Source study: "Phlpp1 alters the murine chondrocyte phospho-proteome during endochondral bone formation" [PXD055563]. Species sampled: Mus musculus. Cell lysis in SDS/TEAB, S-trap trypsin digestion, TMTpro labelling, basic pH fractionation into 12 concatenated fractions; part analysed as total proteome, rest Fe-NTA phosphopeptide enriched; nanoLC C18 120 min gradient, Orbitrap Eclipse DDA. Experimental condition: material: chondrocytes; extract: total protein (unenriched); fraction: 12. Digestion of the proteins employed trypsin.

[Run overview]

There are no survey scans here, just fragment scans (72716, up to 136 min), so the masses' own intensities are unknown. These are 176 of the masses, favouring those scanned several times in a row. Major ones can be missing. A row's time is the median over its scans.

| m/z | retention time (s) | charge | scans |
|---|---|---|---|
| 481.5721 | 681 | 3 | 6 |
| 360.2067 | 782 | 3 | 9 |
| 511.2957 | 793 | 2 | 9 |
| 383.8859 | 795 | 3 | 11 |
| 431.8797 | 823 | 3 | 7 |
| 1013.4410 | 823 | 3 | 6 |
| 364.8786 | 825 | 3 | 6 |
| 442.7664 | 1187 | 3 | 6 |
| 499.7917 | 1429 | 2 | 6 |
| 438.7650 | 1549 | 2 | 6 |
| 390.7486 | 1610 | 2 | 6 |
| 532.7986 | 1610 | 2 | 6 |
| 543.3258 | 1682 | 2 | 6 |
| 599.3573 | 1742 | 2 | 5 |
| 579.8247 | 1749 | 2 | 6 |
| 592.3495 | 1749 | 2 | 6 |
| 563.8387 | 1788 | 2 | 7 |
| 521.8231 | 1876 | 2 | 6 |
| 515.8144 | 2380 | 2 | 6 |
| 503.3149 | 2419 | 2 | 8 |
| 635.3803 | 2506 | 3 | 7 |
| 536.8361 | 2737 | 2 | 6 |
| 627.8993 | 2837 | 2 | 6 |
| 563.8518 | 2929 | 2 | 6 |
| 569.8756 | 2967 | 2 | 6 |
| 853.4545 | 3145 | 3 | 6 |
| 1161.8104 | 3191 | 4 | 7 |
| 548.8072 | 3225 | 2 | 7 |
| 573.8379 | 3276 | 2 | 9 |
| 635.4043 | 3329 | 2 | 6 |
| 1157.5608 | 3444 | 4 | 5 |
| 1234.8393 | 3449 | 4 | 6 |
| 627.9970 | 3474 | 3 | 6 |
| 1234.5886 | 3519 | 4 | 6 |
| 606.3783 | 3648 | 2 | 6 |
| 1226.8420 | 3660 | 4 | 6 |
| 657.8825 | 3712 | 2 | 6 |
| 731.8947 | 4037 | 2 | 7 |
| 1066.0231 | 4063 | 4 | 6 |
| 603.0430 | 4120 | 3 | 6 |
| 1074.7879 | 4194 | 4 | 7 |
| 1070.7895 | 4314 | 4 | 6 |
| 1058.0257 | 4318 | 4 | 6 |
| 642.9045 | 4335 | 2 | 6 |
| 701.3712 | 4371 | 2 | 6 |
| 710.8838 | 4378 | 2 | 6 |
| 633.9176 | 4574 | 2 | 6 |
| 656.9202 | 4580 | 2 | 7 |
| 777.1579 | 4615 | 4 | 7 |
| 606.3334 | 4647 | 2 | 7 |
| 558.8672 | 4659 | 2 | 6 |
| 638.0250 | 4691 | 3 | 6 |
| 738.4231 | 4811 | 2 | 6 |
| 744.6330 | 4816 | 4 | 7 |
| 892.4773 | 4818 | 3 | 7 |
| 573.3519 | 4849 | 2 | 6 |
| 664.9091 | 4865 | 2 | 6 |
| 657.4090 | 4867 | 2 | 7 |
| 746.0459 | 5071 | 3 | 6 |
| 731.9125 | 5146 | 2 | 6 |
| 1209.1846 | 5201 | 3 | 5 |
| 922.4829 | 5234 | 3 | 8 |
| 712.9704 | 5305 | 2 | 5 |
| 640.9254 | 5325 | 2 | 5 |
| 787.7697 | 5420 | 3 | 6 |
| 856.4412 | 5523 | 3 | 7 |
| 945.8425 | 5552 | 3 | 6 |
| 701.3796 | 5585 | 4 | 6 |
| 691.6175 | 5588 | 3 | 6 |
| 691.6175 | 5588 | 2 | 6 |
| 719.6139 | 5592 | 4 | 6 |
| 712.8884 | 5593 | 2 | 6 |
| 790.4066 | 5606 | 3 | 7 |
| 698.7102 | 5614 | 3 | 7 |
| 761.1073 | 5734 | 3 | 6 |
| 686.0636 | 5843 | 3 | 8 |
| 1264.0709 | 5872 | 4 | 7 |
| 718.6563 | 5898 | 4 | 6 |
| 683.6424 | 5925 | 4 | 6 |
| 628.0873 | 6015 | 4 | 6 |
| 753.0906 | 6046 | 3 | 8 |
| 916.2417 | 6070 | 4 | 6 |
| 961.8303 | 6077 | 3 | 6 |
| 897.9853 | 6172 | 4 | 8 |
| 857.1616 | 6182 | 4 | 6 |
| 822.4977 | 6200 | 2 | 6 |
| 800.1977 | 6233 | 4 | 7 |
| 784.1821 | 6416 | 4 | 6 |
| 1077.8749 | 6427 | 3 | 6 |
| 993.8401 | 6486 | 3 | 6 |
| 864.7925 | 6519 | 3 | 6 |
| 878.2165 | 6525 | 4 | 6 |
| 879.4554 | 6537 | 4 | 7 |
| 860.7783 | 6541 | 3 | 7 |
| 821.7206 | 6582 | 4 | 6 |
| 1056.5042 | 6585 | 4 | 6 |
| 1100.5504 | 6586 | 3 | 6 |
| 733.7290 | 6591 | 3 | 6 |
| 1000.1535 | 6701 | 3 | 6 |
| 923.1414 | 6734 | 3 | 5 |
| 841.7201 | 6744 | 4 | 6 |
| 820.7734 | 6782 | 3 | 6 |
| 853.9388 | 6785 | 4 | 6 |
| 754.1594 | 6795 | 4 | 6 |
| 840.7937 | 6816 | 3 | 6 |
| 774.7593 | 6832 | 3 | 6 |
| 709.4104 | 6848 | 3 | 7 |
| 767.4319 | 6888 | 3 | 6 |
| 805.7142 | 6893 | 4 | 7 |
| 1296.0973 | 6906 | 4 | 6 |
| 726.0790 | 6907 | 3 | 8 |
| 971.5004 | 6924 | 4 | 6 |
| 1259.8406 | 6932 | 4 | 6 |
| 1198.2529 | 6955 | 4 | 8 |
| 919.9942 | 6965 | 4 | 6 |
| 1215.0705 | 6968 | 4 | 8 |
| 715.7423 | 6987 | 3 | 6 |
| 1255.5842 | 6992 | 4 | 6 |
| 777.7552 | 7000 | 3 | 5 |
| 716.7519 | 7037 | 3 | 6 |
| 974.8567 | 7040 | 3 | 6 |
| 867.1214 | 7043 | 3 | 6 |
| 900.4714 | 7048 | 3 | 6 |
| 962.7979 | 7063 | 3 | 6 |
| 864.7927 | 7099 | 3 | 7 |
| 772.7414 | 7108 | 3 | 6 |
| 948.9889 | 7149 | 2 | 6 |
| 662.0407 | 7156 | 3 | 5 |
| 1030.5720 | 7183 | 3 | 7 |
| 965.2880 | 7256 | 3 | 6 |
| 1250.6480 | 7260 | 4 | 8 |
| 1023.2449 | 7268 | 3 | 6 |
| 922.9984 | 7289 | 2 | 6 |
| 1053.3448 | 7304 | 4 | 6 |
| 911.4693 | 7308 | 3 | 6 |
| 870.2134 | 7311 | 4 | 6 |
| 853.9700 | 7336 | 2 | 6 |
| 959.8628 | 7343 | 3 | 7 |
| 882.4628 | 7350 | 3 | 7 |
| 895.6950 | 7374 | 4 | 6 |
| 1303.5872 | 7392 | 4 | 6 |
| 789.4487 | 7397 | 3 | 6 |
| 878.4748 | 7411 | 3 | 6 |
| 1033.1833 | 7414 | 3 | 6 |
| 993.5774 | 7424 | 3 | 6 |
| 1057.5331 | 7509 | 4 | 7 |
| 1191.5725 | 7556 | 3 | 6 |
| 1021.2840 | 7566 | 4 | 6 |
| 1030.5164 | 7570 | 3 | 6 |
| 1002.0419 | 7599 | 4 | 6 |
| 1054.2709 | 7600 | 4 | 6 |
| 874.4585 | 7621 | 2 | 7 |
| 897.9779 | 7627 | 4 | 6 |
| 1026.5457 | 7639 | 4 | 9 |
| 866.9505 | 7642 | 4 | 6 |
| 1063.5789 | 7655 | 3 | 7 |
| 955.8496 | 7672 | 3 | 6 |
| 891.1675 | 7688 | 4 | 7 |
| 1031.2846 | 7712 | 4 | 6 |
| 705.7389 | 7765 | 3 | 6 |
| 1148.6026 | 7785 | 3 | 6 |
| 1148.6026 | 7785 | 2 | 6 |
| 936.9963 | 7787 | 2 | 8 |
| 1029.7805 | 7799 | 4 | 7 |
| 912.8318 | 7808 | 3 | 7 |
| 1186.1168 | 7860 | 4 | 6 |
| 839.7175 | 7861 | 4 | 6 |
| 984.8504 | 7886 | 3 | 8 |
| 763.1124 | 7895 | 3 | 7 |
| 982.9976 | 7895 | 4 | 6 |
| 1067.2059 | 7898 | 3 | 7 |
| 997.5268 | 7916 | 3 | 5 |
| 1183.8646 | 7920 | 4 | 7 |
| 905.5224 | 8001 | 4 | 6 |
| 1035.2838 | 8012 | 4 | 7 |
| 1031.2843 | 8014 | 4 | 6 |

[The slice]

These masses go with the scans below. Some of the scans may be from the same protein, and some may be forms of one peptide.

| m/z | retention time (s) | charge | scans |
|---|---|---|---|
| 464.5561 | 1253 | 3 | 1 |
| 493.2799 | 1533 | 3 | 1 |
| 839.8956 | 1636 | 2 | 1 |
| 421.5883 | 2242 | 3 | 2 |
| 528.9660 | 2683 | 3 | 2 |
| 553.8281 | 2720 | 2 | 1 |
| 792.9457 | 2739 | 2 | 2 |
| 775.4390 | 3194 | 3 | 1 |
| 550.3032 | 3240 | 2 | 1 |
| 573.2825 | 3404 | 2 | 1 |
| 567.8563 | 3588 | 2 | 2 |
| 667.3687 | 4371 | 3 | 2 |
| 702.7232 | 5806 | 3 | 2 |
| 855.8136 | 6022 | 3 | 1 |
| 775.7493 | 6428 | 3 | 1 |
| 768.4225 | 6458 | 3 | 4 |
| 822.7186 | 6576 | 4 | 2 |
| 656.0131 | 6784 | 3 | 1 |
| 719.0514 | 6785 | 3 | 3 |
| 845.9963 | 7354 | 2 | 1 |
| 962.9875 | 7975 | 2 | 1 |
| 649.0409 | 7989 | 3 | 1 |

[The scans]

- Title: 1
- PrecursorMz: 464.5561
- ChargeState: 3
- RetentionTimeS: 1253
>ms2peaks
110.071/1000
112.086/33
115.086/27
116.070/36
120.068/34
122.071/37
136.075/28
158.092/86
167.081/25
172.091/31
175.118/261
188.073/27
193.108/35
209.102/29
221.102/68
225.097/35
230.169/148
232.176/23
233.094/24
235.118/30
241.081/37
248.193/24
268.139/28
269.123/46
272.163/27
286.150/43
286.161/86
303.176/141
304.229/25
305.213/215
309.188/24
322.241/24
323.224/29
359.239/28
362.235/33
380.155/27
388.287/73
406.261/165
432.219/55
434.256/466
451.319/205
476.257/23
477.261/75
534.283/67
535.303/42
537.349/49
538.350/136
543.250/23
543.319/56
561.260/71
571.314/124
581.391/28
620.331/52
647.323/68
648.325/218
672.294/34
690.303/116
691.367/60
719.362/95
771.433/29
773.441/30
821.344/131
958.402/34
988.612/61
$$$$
Top candidate: [TMTpro]-EHMEEEQR
Probability: 99%
Protein: N-acetylglucosamine-1-phosphotransferase subunits alpha/beta (Gnptab, Q69ZN6)
Peak identities: H immonium at 110.071, R-NH3 immonium at 112.086, y1-NH3 at 158.092, y1 at 175.118, y2-NH3 at 286.150, b2(2+) at 286.161, y2 at 303.176, tag ion at 305.213, a1 at 406.261, y3 at 432.219, b1 at 434.256, y4-H2O at 543.250, a2 at 543.319, y4 at 561.260, b2 at 571.314, y5-H2O at 672.294, y5 at 690.303, y6 at 821.344, y7 at 958.402

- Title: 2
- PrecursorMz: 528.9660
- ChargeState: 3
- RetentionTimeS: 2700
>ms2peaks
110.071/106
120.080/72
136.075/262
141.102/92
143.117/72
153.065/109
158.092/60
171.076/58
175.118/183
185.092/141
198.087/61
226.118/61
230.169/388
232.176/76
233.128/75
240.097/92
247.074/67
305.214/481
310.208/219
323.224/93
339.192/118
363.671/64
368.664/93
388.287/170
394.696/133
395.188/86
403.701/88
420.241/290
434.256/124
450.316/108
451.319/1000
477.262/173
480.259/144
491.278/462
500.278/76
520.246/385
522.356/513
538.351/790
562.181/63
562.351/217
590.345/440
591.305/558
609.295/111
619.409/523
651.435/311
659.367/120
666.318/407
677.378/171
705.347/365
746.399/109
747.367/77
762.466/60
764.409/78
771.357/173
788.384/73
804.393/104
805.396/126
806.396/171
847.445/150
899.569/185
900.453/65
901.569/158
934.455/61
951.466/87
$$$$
Top candidate: [TMTpro]-DGNNTQLSK[TMTpro]
Probability: 99%
Protein: Protein S100-A11 (S100a11, P50543)
Peak identities: tag ion at 305.214, b1 at 420.241, y1 at 451.319, b2 at 477.262, y2 at 538.351, b3 at 591.305, y3 at 651.435, b4 at 705.347, y4-NH3 at 762.466, b5-H2O at 788.384, b5 at 806.396, b6 at 934.455

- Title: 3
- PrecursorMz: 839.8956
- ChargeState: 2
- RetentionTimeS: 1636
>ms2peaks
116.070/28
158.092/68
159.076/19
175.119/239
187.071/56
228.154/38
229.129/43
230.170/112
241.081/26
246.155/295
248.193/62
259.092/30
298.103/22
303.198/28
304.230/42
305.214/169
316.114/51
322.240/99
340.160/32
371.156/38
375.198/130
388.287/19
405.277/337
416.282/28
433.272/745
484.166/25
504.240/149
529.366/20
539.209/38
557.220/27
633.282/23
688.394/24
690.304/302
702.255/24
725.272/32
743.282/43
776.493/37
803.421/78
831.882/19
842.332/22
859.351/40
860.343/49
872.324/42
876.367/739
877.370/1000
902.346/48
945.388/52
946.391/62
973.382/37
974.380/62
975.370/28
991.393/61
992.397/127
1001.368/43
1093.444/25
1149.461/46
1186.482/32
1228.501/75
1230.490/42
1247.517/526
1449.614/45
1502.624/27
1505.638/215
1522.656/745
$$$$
Top candidate: [TMTpro]-QPGTN[Deamidated]GEGEEEAR
Probability: 99%
Protein: Rabankyrin-5 (Ankfy1, Q810B6)
Peak identities: y1-NH3 at 158.092, internal GT at 159.076, y1 at 175.119, internal GE at 187.071, y2-NH3 at 229.129, internal EE-H2O at 241.081, y2 at 246.155, internal EE at 259.092, internal EGE-H2O at 298.103, tag ion at 305.214, internal EGE at 316.114, internal PGTN[Deamidated] at 371.156, y3 at 375.198, a1 at 405.277, b1 at 433.272, y4 at 504.240, internal PGTN[Deamidated]GE at 557.220, y5 at 633.282, b4 at 688.394, y6 at 690.304, b5 at 803.421, y8 at 876.367, y9-H2O at 973.382, y9 at 991.393, y11 at 1149.461, y12-H2O at 1228.501

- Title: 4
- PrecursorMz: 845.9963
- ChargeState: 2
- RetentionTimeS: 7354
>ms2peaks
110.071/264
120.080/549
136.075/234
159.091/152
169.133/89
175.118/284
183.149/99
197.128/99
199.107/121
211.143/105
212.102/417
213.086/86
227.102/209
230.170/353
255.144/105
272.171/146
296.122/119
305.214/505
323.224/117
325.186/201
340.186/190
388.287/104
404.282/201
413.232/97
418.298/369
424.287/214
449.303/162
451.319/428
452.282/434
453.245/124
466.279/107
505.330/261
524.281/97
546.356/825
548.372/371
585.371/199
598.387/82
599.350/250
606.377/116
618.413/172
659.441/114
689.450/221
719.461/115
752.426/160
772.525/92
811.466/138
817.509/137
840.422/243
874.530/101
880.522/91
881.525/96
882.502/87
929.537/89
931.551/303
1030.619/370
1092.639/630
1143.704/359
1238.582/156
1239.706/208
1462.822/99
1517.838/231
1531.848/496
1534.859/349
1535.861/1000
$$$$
Top candidate: [TMTpro]-FFPLAPELLSPR
Probability: 99%
Protein: Methyltransferase HEMK2 (Hemk2, Q6SKR2)
Peak identities: F immonium at 120.080, y1 at 175.118, y2-NH3 at 255.144, y2 at 272.171, tag ion at 305.214, internal PEL at 340.186, a1 at 424.287, b1 at 452.282, y5 at 585.371, b2 at 599.350, y7 at 811.466, b5 at 880.522, b5+i at 881.525, y8 at 882.502, y10 at 1092.639, y11 at 1239.706

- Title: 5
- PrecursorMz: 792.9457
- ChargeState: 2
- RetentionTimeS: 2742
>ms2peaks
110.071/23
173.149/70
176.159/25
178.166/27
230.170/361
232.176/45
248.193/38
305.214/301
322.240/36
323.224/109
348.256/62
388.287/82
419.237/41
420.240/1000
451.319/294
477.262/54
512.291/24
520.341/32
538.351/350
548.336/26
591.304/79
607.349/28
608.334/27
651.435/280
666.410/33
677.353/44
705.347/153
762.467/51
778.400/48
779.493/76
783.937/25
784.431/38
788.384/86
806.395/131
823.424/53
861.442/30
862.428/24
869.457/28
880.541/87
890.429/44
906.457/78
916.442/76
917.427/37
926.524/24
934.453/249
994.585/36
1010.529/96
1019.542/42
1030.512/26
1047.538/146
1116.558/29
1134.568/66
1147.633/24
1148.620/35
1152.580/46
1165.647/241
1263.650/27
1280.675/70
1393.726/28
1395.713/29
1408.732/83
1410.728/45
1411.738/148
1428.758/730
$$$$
The same neutral mass as scan 2, in a different charge state. Recurring here: that scan's b2, b3, b4, b5, b6, y1, y2 and y3.
Top candidate: [TMTpro]-DGNNTQLSK[TMTpro]
Probability: 99%
Protein: Protein S100-A11 (S100a11, P50543)
Peak identities: tag ion at 305.214, b1 at 420.240, y1 at 451.319, b2 at 477.262, y2-H2O at 520.341, y2 at 538.351, b3 at 591.304, y3 at 651.435, a4 at 677.353, b4 at 705.347, y4-NH3 at 762.467, a5 at 778.400, y4 at 779.493, prec-H2O(2+) at 783.937, prec-NH3(2+) at 784.431, b5-H2O at 788.384, b5 at 806.395, y5 at 880.541, a6 at 906.457, b6-H2O at 916.442, b6-NH3 at 917.427, b6 at 934.453, y6 at 994.585, a7 at 1019.542, b7-NH3 at 1030.512, b7 at 1047.538, b8-H2O at 1116.558, b8 at 1134.568, y8-H2O at 1147.633, y8-NH3 at 1148.620, y8 at 1165.647

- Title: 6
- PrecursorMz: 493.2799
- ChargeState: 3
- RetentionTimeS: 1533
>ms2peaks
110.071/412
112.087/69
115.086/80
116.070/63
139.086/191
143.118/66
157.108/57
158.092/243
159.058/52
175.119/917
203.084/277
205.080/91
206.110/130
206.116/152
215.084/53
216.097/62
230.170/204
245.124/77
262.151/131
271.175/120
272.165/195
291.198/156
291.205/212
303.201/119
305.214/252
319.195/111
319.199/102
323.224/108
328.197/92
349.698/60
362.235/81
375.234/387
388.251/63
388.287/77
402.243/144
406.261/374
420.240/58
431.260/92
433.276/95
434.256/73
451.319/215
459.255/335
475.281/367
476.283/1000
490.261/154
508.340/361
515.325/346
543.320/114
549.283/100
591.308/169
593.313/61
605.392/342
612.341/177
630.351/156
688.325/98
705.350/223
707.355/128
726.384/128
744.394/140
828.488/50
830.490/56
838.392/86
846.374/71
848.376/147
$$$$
Top candidate: [TMTpro]-THSNEPGK[TMTpro]
Probability: 99%
Protein: E3 ubiquitin-protein ligase makorin-2 (Mkrn2, Q9ERV1)
Peak identities: H immonium at 110.071, b2(2+) at 272.165, y3(2+) at 303.201, tag ion at 305.214, b1 at 406.261, y1 at 451.319, y6-H2O(2+) at 459.255, y2 at 508.340, a2 at 515.325, b2 at 543.320, y3 at 605.392, b3-H2O at 612.341, b3 at 630.351, b4-H2O at 726.384, b4 at 744.394

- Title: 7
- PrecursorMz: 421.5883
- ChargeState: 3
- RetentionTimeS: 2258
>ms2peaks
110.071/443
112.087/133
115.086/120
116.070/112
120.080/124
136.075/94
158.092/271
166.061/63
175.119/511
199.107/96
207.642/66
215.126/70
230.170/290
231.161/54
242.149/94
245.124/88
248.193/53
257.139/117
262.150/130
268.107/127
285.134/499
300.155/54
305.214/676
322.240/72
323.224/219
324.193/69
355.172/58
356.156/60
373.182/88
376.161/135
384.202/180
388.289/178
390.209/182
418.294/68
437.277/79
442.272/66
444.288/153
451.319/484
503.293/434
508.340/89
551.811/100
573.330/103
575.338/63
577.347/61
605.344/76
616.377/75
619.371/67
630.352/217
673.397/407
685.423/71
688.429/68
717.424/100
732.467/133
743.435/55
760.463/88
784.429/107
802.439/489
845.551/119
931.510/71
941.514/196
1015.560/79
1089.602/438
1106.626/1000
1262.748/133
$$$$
Top candidate: [TMTpro]-REGILQSR
Probability: 99%
Protein: Alpha-parvin (Parva, Q9EPC1)
Peak identities: R-NH3 immonium at 112.087, y1-NH3 at 158.092, y1 at 175.119, b1(2+) at 231.161, y2-NH3 at 245.124, y2 at 262.150, internal EGI at 300.155, tag ion at 305.214, b3(2+) at 324.193, y3-NH3 at 373.182, y3 at 390.209, b5(2+) at 437.277, y4 at 503.293, b2-NH3 at 573.330, y5 at 616.377, b3-NH3 at 630.352, y6 at 673.397, a4 at 732.467, b4-NH3 at 743.435, b4 at 760.463, y7-H2O at 784.429, y7 at 802.439, prec at 1262.748

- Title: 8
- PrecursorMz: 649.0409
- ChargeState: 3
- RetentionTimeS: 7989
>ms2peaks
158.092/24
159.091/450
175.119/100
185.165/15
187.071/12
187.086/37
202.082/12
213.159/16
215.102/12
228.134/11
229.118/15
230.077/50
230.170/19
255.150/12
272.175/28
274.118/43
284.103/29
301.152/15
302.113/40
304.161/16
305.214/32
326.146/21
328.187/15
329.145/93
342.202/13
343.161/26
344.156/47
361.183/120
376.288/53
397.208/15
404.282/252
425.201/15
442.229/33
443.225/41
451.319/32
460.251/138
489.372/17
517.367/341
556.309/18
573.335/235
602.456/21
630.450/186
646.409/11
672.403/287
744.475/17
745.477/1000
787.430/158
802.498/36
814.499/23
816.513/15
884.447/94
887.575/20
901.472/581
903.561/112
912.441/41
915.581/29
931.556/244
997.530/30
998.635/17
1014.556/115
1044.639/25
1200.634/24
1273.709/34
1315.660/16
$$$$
Top candidate: [TMTpro]-VLIDWINDVLVGER
Probability: 99%
Protein: Alpha-parvin (Parva, Q9EPC1)
Peak identities: y1-NH3 at 158.092, W immonium at 159.091, y1 at 175.119, internal VL-CO at 185.165, internal GE at 187.071, internal ND-CO at 202.082, internal VL at 213.159, internal DV at 215.102, internal IN at 228.134, internal ID at 229.118, internal ND at 230.077, internal DW-CO at 274.118, internal DW at 302.113, y2 at 304.161, tag ion at 305.214, internal DVL at 328.187, internal NDV at 329.145, internal LID at 342.202, internal IND at 343.161, y3-NH3 at 344.156, y3 at 361.183, a1 at 376.288, b1 at 404.282, internal INDV at 442.229, y4-NH3 at 443.225, y4 at 460.251, a2 at 489.372, b2 at 517.367, y5-NH3 at 556.309, y5 at 573.335, a3 at 602.456, b3 at 630.450, y6 at 672.403, b4 at 745.477, y7 at 787.430, y8-NH3 at 884.447, y8 at 901.472, a5 at 903.561, b5 at 931.556, y9-NH3 at 997.530, y9 at 1014.556, b6 at 1044.639, y10 at 1200.634, b8 at 1273.709, y11 at 1315.660

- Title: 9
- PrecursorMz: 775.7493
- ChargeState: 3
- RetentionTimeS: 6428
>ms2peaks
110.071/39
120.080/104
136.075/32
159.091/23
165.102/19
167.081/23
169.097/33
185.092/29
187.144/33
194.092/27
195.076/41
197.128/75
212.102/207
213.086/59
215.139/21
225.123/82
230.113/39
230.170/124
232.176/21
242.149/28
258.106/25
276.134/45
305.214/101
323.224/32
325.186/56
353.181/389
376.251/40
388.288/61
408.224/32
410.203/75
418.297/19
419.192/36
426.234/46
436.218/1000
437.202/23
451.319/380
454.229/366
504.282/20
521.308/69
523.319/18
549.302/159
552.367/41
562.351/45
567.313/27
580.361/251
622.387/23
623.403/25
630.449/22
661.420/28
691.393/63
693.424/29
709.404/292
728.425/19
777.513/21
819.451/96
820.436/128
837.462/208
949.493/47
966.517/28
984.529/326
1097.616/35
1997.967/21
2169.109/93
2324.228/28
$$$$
Top candidate: no reliable match

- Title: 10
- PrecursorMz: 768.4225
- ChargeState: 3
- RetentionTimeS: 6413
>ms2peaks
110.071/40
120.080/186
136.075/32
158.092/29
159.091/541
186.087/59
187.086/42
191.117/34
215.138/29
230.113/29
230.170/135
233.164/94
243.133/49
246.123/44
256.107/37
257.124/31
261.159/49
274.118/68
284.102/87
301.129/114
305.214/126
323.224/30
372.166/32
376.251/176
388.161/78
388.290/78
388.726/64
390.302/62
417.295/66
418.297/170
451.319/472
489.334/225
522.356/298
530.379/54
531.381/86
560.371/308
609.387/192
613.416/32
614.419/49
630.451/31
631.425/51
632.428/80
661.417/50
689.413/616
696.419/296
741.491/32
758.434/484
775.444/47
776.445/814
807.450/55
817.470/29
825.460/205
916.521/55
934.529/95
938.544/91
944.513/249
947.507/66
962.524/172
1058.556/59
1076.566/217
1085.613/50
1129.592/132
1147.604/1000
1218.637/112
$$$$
Top candidate: [TMTpro]-ALAESWNAAFLESSAK[TMTpro]
Probability: 99%
Protein: GTP-binding protein Rheb (Rheb, Q921J2)
Peak identities: F immonium at 120.080, internal NA-CO at 158.092, W immonium at 159.091, internal NA at 186.087, internal LE-CO at 215.138, internal FL-CO at 233.164, internal LE at 243.133, internal SW-CO at 246.123, internal SW-H2O at 256.107, internal NAA at 257.124, internal FL at 261.159, internal SW at 274.118, internal WN at 301.129, tag ion at 305.214, internal WNA at 372.166, b1 at 376.251, internal SWN at 388.161, y1 at 451.319, b2 at 489.334, y2 at 522.356, b3 at 560.371, y3 at 609.387, a4 at 661.417, b4 at 689.413, y4 at 696.419, b5-H2O at 758.434, b5 at 776.445, y5-H2O at 807.450, y5 at 825.460, a6 at 934.529, y6 at 938.544, b6-H2O at 944.513, b6 at 962.524, b7-H2O at 1058.556, b7 at 1076.566, y7 at 1085.613, b8-H2O at 1129.592, b8 at 1147.604, b9 at 1218.637

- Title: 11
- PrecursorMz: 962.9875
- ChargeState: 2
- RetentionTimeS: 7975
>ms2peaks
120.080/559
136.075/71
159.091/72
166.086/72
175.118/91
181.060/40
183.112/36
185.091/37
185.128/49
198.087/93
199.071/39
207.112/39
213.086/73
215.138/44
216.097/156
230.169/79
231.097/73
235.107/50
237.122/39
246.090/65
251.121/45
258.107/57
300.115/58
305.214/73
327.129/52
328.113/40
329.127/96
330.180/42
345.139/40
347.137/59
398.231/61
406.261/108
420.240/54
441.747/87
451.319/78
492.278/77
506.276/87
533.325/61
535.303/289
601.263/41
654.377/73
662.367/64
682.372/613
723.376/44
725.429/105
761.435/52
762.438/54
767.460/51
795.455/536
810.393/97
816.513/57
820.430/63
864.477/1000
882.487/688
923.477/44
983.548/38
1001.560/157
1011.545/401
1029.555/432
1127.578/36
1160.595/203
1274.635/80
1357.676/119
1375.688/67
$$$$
Top candidate: [TMTpro]-TEFLSFMNTELAAF
Probability: 99%
Protein: Protein S100-A11 (S100a11, P50543)
Peak identities: F immonium at 120.080, y1 at 166.086, internal LA at 185.128, internal NT-H2O at 198.087, internal SF-CO at 207.112, internal TE-H2O at 213.086, internal NT at 216.097, internal TE at 231.097, internal SF at 235.107, y2 at 237.122, internal MN at 246.090, tag ion at 305.214, internal NTE-H2O at 327.129, internal MNT-H2O at 329.127, internal NTE at 345.139, internal MNT at 347.137, b1 at 406.261, b2 at 535.303, a3 at 654.377, b3 at 682.372, a4 at 767.460, b4 at 795.455, b5-H2O at 864.477, b5 at 882.487, a6 at 1001.560, b6-H2O at 1011.545, b6 at 1029.555, b7 at 1160.595, b8 at 1274.635, b9-H2O at 1357.676, b9 at 1375.688

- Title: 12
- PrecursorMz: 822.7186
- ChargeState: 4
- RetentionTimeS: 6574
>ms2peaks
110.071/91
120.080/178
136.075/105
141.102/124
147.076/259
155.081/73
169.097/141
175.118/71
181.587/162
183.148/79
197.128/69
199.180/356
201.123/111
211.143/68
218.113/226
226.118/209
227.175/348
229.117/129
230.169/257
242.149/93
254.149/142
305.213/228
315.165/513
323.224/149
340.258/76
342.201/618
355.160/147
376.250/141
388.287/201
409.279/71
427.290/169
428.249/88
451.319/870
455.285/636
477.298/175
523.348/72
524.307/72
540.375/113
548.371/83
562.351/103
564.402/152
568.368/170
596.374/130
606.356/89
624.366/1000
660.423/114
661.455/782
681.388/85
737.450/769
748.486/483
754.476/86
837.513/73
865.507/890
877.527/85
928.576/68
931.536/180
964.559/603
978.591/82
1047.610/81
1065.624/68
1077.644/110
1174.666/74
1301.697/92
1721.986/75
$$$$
Top candidate: [TMTpro]-ATFLQISQIPQENSAIK[TMTpro]EPGVLPAQ
Probability: 99%
Protein: 1-acyl-sn-glycerol-3-phosphate acyltransferase beta (Agpat2, Q8K3K7)
Peak identities: F immonium at 120.080, y1 at 147.076, y2 at 218.113, internal PGV at 254.149, tag ion at 305.213, y3 at 315.165, internal PQE at 355.160, b1 at 376.250, y4 at 428.249, b2 at 477.298, a3 at 596.374, b3-H2O at 606.356, b3 at 624.366, y7 at 681.388, b4 at 737.450, a5 at 837.513, b5 at 865.507, b6 at 978.591, b7-H2O at 1047.610, b7 at 1065.624

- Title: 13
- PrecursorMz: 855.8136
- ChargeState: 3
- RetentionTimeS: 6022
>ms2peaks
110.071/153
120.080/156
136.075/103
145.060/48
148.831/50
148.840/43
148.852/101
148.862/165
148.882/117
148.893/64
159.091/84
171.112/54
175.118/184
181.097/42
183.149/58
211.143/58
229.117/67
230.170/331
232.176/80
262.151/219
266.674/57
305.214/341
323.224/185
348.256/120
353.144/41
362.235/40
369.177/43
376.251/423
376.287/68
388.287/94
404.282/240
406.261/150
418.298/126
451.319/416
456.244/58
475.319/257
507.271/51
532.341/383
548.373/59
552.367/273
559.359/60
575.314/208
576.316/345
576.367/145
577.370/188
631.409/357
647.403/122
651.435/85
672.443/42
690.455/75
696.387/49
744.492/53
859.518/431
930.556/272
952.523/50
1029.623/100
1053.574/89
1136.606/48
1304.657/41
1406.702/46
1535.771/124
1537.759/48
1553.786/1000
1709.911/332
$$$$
Top candidate: [TMTpro]-VQVLDAVPTN[Deamidated]GLTDADVTK[TMTpro]
Probability: 90%
Protein: 1-acyl-sn-glycerol-3-phosphate acyltransferase beta (Agpat2, Q8K3K7)
Peak identities: tag ion at 305.214, a1 at 376.287, b1 at 404.282, y1 at 451.319, internal QVLD at 456.244, b2 at 532.341, y2 at 552.367, y8-NH3(2+) at 575.314, b3 at 631.409, y3 at 651.435, b4 at 744.492, b5 at 859.518, b6 at 930.556, y6 at 952.523, b7 at 1029.623, y7 at 1053.574

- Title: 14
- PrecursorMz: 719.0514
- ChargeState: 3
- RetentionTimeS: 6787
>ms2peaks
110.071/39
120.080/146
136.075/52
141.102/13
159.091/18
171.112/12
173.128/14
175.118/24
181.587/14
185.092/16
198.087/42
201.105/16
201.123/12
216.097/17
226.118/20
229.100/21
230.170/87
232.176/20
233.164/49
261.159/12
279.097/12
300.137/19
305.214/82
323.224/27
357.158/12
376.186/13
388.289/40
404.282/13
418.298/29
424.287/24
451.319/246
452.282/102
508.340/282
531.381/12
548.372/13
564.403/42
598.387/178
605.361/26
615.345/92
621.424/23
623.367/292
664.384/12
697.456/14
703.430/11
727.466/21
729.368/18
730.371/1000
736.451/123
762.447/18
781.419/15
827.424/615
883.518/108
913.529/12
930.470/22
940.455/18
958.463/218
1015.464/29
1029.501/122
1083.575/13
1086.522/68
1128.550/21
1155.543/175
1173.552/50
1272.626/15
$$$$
Top candidate: [TMTpro]-FYDPMAGSVFLDGK[TMTpro]
Probability: 99%
Protein: ATP-dependent translocase ABCB1 (Abcb1b, P06795) (or a close relative)
Peak identities: F immonium at 120.080, Y immonium at 136.075, internal AGS-H2O at 198.087, internal PM-CO at 201.105, internal AGS at 216.097, internal PM at 229.100, internal FL-CO at 233.164, internal FL at 261.159, internal YD at 279.097, internal PMA at 300.137, tag ion at 305.214, internal PMAG at 357.158, internal FLD at 376.186, a1 at 424.287, y1 at 451.319, b1 at 452.282, y2 at 508.340, y3-H2O at 605.361, b2 at 615.345, y3 at 623.367, b3 at 730.371, y4 at 736.451, b4 at 827.424, y5 at 883.518, a5 at 930.470, b5-H2O at 940.455, b5 at 958.463, b6 at 1029.501, b7 at 1086.522, b8-H2O at 1155.543, b8 at 1173.552, b9 at 1272.626

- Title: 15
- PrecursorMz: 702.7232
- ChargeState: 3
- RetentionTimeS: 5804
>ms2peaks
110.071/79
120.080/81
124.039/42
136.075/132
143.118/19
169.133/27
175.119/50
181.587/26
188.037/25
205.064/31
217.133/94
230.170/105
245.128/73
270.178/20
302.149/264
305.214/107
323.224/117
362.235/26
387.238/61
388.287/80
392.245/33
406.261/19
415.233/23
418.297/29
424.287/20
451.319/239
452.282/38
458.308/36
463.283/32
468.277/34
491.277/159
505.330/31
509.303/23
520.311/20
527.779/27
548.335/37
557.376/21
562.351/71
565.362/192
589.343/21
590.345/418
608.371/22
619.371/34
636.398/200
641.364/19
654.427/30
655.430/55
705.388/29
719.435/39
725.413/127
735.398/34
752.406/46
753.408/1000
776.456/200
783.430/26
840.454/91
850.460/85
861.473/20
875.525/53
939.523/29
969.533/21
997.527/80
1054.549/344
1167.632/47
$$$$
Top candidate: [TMTpro]-GEVYPFGIVGM[Oxidation]ANK[TMTpro]
Probability: 99%
Protein: Cold shock domain-containing protein E1 (Csde1, Q91W50)
Peak identities: F immonium at 120.080, Y immonium at 136.075, internal GM[Oxidation] at 205.064, internal PF-CO at 217.133, internal PF at 245.128, internal PFG at 302.149, tag ion at 305.214, b1 at 362.235, internal PFGI at 415.233, y1 at 451.319, a2 at 463.283, b2 at 491.277, y2-NH3 at 548.335, a3 at 562.351, y2 at 565.362, b3 at 590.345, y3-NH3 at 619.371, y3 at 636.398, y4-CH4SO at 719.435, a4 at 725.413, b4-H2O at 735.398, b4 at 753.408, y5-CH4SO at 776.456, y4 at 783.430, y5 at 840.454, b5 at 850.460, y6-CH4SO at 875.525, y6 at 939.523, a6 at 969.533, b6 at 997.527, b7 at 1054.549, b8 at 1167.632

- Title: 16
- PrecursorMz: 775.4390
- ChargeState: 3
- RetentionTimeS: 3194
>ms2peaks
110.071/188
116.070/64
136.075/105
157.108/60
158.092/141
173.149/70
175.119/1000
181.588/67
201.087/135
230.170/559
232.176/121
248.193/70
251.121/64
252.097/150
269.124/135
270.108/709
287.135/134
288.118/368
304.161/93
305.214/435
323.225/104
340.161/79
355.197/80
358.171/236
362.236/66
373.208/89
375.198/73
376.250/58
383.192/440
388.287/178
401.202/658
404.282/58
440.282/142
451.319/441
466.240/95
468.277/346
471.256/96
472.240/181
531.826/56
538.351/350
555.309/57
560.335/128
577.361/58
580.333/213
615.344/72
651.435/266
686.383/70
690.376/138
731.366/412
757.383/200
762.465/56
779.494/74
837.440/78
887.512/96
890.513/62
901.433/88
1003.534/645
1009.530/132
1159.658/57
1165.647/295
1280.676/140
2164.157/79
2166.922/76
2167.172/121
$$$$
Relative to scan 5, this peptide measures about 739.42 Da heavier. Recurring here: that scan's y1, y2, y3, y4 and y8. Moved by the same mass: that scan's b1 to 1159.658 (b5 here).
Top candidate: [TMTpro]-YSGK[TMTpro]DGNNTQLSK[TMTpro]
Probability: 99%
Protein: Protein S100-A11 (S100a11, P50543)
Peak identities: Y immonium at 136.075, tag ion at 305.214, a1 at 440.282, y1 at 451.319, b1 at 468.277, y2 at 538.351, b2 at 555.309, internal SGK[TMTpro] at 577.361, b5(2+) at 580.333, y3 at 651.435, y4-NH3 at 762.465, y4 at 779.494, b10(2+) at 837.440, b5 at 1159.658, y8 at 1165.647, y9 at 1280.676

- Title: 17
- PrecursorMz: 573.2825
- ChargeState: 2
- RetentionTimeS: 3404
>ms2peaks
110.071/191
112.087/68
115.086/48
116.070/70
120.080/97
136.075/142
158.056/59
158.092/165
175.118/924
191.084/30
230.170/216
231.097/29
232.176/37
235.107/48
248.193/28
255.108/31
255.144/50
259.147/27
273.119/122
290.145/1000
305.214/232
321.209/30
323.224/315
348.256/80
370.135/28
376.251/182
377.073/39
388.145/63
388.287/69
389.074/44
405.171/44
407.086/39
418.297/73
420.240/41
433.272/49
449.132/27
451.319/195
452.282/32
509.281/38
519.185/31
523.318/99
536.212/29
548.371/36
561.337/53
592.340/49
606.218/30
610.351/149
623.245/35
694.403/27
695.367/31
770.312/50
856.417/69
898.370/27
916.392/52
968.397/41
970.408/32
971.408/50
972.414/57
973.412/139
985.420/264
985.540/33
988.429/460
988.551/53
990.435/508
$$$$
Top candidate: [TMTpro]-AFSMDDR
Probability: 99%
Protein: Toll-interacting protein (Tollip, Q9QZ06)
Peak identities: R-NH3 immonium at 112.087, F immonium at 120.080, y1-NH3 at 158.092, y1 at 175.118, internal FS at 235.107, y2-NH3 at 273.119, y2 at 290.145, tag ion at 305.214, a1 at 348.256, b1 at 376.251, y3-NH3 at 388.145, y3 at 405.171, internal SMDD at 449.132, y4-NH3 at 519.185, b2 at 523.318, y4 at 536.212, b3-H2O at 592.340, y5-NH3 at 606.218, b3 at 610.351, y5 at 623.245, y6 at 770.312, b5 at 856.417

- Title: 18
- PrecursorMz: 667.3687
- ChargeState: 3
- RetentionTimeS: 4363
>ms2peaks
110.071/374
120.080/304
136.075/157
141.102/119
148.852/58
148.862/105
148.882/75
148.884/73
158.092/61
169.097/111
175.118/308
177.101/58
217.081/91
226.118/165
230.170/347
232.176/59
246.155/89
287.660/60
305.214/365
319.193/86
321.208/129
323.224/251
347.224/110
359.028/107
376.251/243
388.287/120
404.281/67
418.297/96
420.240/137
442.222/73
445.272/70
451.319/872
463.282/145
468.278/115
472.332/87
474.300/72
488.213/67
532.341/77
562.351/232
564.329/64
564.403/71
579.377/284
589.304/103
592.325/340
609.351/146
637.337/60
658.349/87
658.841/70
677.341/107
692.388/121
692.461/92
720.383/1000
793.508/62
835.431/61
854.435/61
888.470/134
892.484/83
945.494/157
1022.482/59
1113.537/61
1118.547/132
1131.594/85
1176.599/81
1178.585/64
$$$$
Top candidate: [TMTpro]-ASEQPAGFDTLQK[TMTpro]
Probability: 99%
Protein: Phosphatidylinositol-3,5-bisphosphate 3-phosphatase MTMR3 (Mtmr3, Q8K296)
Peak identities: F immonium at 120.080, internal PA-CO at 141.102, internal PA at 169.097, internal SE at 217.081, internal QP at 226.118, tag ion at 305.214, b1 at 376.251, b2-H2O at 445.272, y1 at 451.319, b2 at 463.282, internal PAGFD at 488.213, y2-NH3 at 562.351, a3 at 564.329, y2 at 579.377, b3 at 592.325, a4 at 692.388, y3 at 692.461, b4 at 720.383, y4 at 793.508, b6 at 888.470, b7 at 945.494

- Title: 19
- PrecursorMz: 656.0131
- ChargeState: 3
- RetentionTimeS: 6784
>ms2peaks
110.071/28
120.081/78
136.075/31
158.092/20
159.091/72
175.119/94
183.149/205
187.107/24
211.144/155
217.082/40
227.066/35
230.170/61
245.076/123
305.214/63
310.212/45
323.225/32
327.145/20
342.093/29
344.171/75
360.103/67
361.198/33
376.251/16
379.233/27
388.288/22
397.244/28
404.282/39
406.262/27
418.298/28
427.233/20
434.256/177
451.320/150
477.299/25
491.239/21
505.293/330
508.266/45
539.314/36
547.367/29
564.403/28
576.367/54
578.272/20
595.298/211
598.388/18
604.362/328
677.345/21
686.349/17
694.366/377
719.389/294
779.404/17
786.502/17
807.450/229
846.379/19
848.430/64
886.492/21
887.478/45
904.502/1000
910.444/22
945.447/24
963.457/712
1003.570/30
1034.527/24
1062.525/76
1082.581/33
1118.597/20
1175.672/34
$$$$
Top candidate: [TMTpro]-EAVDEDVPLVSFWR
Probability: 99%
Protein: ATP-dependent translocase ABCB1 (Abcb1b, P06795)
Peak identities: F immonium at 120.081, y1-NH3 at 158.092, W immonium at 159.091, y1 at 175.119, internal PL-CO at 183.149, internal VS at 187.107, internal PL at 211.144, internal DE-CO at 217.082, internal DE-H2O at 227.066, internal DE at 245.076, tag ion at 305.214, internal VPL at 310.212, internal DED-H2O at 342.093, y2-NH3 at 344.171, internal DED at 360.103, y2 at 361.198, internal PLVS at 397.244, a1 at 406.262, b1 at 434.256, a2 at 477.299, y3-NH3 at 491.239, b2 at 505.293, y3 at 508.266, a3 at 576.367, y4-NH3 at 578.272, y4 at 595.298, b3 at 604.362, y5-NH3 at 677.345, y5 at 694.366, b4 at 719.389, y6 at 807.450, b5 at 848.430, y7-H2O at 886.492, y7-NH3 at 887.478, y7 at 904.502, b6-H2O at 945.447, b6 at 963.457, y8 at 1003.570, a7 at 1034.527, b7 at 1062.525, y9 at 1118.597

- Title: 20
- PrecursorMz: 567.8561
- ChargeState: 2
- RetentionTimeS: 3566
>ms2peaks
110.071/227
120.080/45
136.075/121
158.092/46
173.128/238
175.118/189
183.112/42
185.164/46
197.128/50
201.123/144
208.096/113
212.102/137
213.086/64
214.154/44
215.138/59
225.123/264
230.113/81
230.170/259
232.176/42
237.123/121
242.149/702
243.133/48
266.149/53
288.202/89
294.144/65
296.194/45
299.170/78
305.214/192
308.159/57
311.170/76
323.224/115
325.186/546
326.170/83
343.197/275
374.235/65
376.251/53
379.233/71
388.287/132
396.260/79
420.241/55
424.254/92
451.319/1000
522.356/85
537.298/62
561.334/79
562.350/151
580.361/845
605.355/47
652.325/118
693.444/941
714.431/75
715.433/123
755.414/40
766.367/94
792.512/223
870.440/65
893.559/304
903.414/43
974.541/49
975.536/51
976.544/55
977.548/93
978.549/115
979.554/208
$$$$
Top candidate: LQTVLEK[TMTpro]
Probability: 99%
Protein: Alpha-parvin (Parva, Q9EPC1)
Peak identities: internal TV-CO at 173.128, internal TV-H2O at 183.112, internal TV at 201.123, internal QT-H2O at 212.102, a2 at 214.154, internal LE-CO at 215.138, b2-NH3 at 225.123, internal QT at 230.113, b2 at 242.149, internal LE at 243.133, tag ion at 305.214, b3-H2O at 325.186, b3-NH3 at 326.170, b3 at 343.197, b4-H2O at 424.254, y1 at 451.319, y2-H2O at 562.350, y2 at 580.361, y3 at 693.444, y4 at 792.512, y5 at 893.559

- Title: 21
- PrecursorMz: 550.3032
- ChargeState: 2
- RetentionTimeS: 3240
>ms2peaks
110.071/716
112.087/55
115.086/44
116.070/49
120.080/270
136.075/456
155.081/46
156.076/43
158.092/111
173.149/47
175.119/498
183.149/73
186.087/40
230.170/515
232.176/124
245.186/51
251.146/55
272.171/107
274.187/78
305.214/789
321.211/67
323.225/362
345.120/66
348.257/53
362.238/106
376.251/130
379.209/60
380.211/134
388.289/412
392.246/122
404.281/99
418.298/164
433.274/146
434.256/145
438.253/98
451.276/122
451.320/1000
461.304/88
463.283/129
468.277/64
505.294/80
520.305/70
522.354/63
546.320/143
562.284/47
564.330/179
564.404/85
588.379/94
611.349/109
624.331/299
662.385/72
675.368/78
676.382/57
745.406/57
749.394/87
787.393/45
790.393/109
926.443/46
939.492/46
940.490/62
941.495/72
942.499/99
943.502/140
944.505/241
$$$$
Top candidate: no peptide assigned

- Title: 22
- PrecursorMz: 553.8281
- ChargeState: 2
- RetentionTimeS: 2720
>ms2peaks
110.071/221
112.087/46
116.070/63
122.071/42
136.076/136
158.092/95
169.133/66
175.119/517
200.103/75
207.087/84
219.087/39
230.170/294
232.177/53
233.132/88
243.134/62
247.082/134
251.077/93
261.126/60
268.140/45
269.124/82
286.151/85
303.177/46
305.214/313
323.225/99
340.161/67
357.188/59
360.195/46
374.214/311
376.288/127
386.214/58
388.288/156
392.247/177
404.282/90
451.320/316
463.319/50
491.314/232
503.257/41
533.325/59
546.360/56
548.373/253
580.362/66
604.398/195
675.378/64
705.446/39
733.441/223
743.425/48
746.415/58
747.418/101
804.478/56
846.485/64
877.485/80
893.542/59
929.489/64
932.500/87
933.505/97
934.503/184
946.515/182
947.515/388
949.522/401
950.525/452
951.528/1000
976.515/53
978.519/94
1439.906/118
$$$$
Top candidate: [TMTpro]-SVLEAQR
Probability: 99%
Protein: Toll-interacting protein (Tollip, Q9QZ06)
Peak identities: R-NH3 immonium at 112.087, y1-NH3 at 158.092, y1 at 175.119, y2-NH3 at 286.151, y2 at 303.177, tag ion at 305.214, y3-NH3 at 357.188, y3 at 374.214, b1 at 392.247, a2 at 463.319, b2 at 491.314, y4 at 503.257, b3 at 604.398, a4 at 705.446, b4 at 733.441, b5 at 804.478

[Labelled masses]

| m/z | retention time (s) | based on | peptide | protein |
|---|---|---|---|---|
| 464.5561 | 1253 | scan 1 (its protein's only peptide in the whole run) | [TMTpro]-EHMEEEQR | Gnptab (rests on one peptide) |
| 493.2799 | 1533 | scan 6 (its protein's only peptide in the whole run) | [TMTpro]-THSNEPGK[TMTpro] | Mkrn2 (rests on one peptide) |
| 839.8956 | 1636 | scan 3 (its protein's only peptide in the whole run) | [TMTpro]-QPGTN[Deamidated]GEGEEEAR | Ankfy1 (rests on one peptide) |
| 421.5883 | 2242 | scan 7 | [TMTpro]-REGILQSR | Parva |
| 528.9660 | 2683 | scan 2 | [TMTpro]-DGNNTQLSK[TMTpro] | S100a11 |
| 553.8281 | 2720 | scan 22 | [TMTpro]-SVLEAQR | Tollip |
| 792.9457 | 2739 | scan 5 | [TMTpro]-DGNNTQLSK[TMTpro] | S100a11 |
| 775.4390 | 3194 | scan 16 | [TMTpro]-YSGK[TMTpro]DGNNTQLSK[TMTpro] | S100a11 |
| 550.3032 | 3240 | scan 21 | unknown | - |
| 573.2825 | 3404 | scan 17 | [TMTpro]-AFSMDDR | Tollip |
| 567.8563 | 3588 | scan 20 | LQTVLEK[TMTpro] | Parva |
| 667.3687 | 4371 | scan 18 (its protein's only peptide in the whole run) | [TMTpro]-ASEQPAGFDTLQK[TMTpro] | Mtmr3 (rests on one peptide) |
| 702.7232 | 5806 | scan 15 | [TMTpro]-GEVYPFGIVGM[Oxidation]ANK[TMTpro] | Csde1 |
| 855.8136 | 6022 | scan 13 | [TMTpro]-VQVLDAVPTN[Deamidated]GLTDADVTK[TMTpro] | Agpat2 |
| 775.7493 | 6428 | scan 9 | unknown | - |
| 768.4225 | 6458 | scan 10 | [TMTpro]-ALAESWNAAFLESSAK[TMTpro] | Rheb |
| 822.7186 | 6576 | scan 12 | [TMTpro]-ATFLQISQIPQENSAIK[TMTpro]EPGVLPAQ | Agpat2 |
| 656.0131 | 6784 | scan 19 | [TMTpro]-EAVDEDVPLVSFWR | Abcb1b |
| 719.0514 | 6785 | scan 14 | [TMTpro]-FYDPMAGSVFLDGK[TMTpro] | Abcb1b (or a close relative) |
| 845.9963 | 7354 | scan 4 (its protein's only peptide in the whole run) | [TMTpro]-FFPLAPELLSPR | Hemk2 (rests on one peptide) |
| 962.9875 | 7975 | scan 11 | [TMTpro]-TEFLSFMNTELAAF | S100a11 |
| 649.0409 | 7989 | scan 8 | [TMTpro]-VLIDWINDVLVGER | Parva |

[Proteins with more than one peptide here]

- Scans 2, 5, 11 and 16: 3 peptides of Protein S100-A11 (S100a11, P50543). These scans cover residues 19-45 of its 98 residues.
- Scans 7, 8 and 20: 3 peptides of Alpha-parvin (Parva, Q9EPC1). These scans cover residues 100-113, 157-163 and 221-228 of its 372 residues.
- Scans 12 and 13: 2 peptides of 1-acyl-sn-glycerol-3-phosphate acyltransferase beta (Agpat2, Q8K3K7). These scans cover residues 225-243 and 254-278 of its 278 residues.
- Scans 14 and 19: 2 peptides of ATP-dependent translocase ABCB1 (Abcb1b, P06795). These scans cover residues 684-697 and 1084-1097 of its 1276 residues. 1 of the peptides could also come from a close relative.
- Scans 17 and 22: 2 peptides of Toll-interacting protein (Tollip, Q9QZ06). These scans cover residues 124-130 and 251-257 of its 274 residues.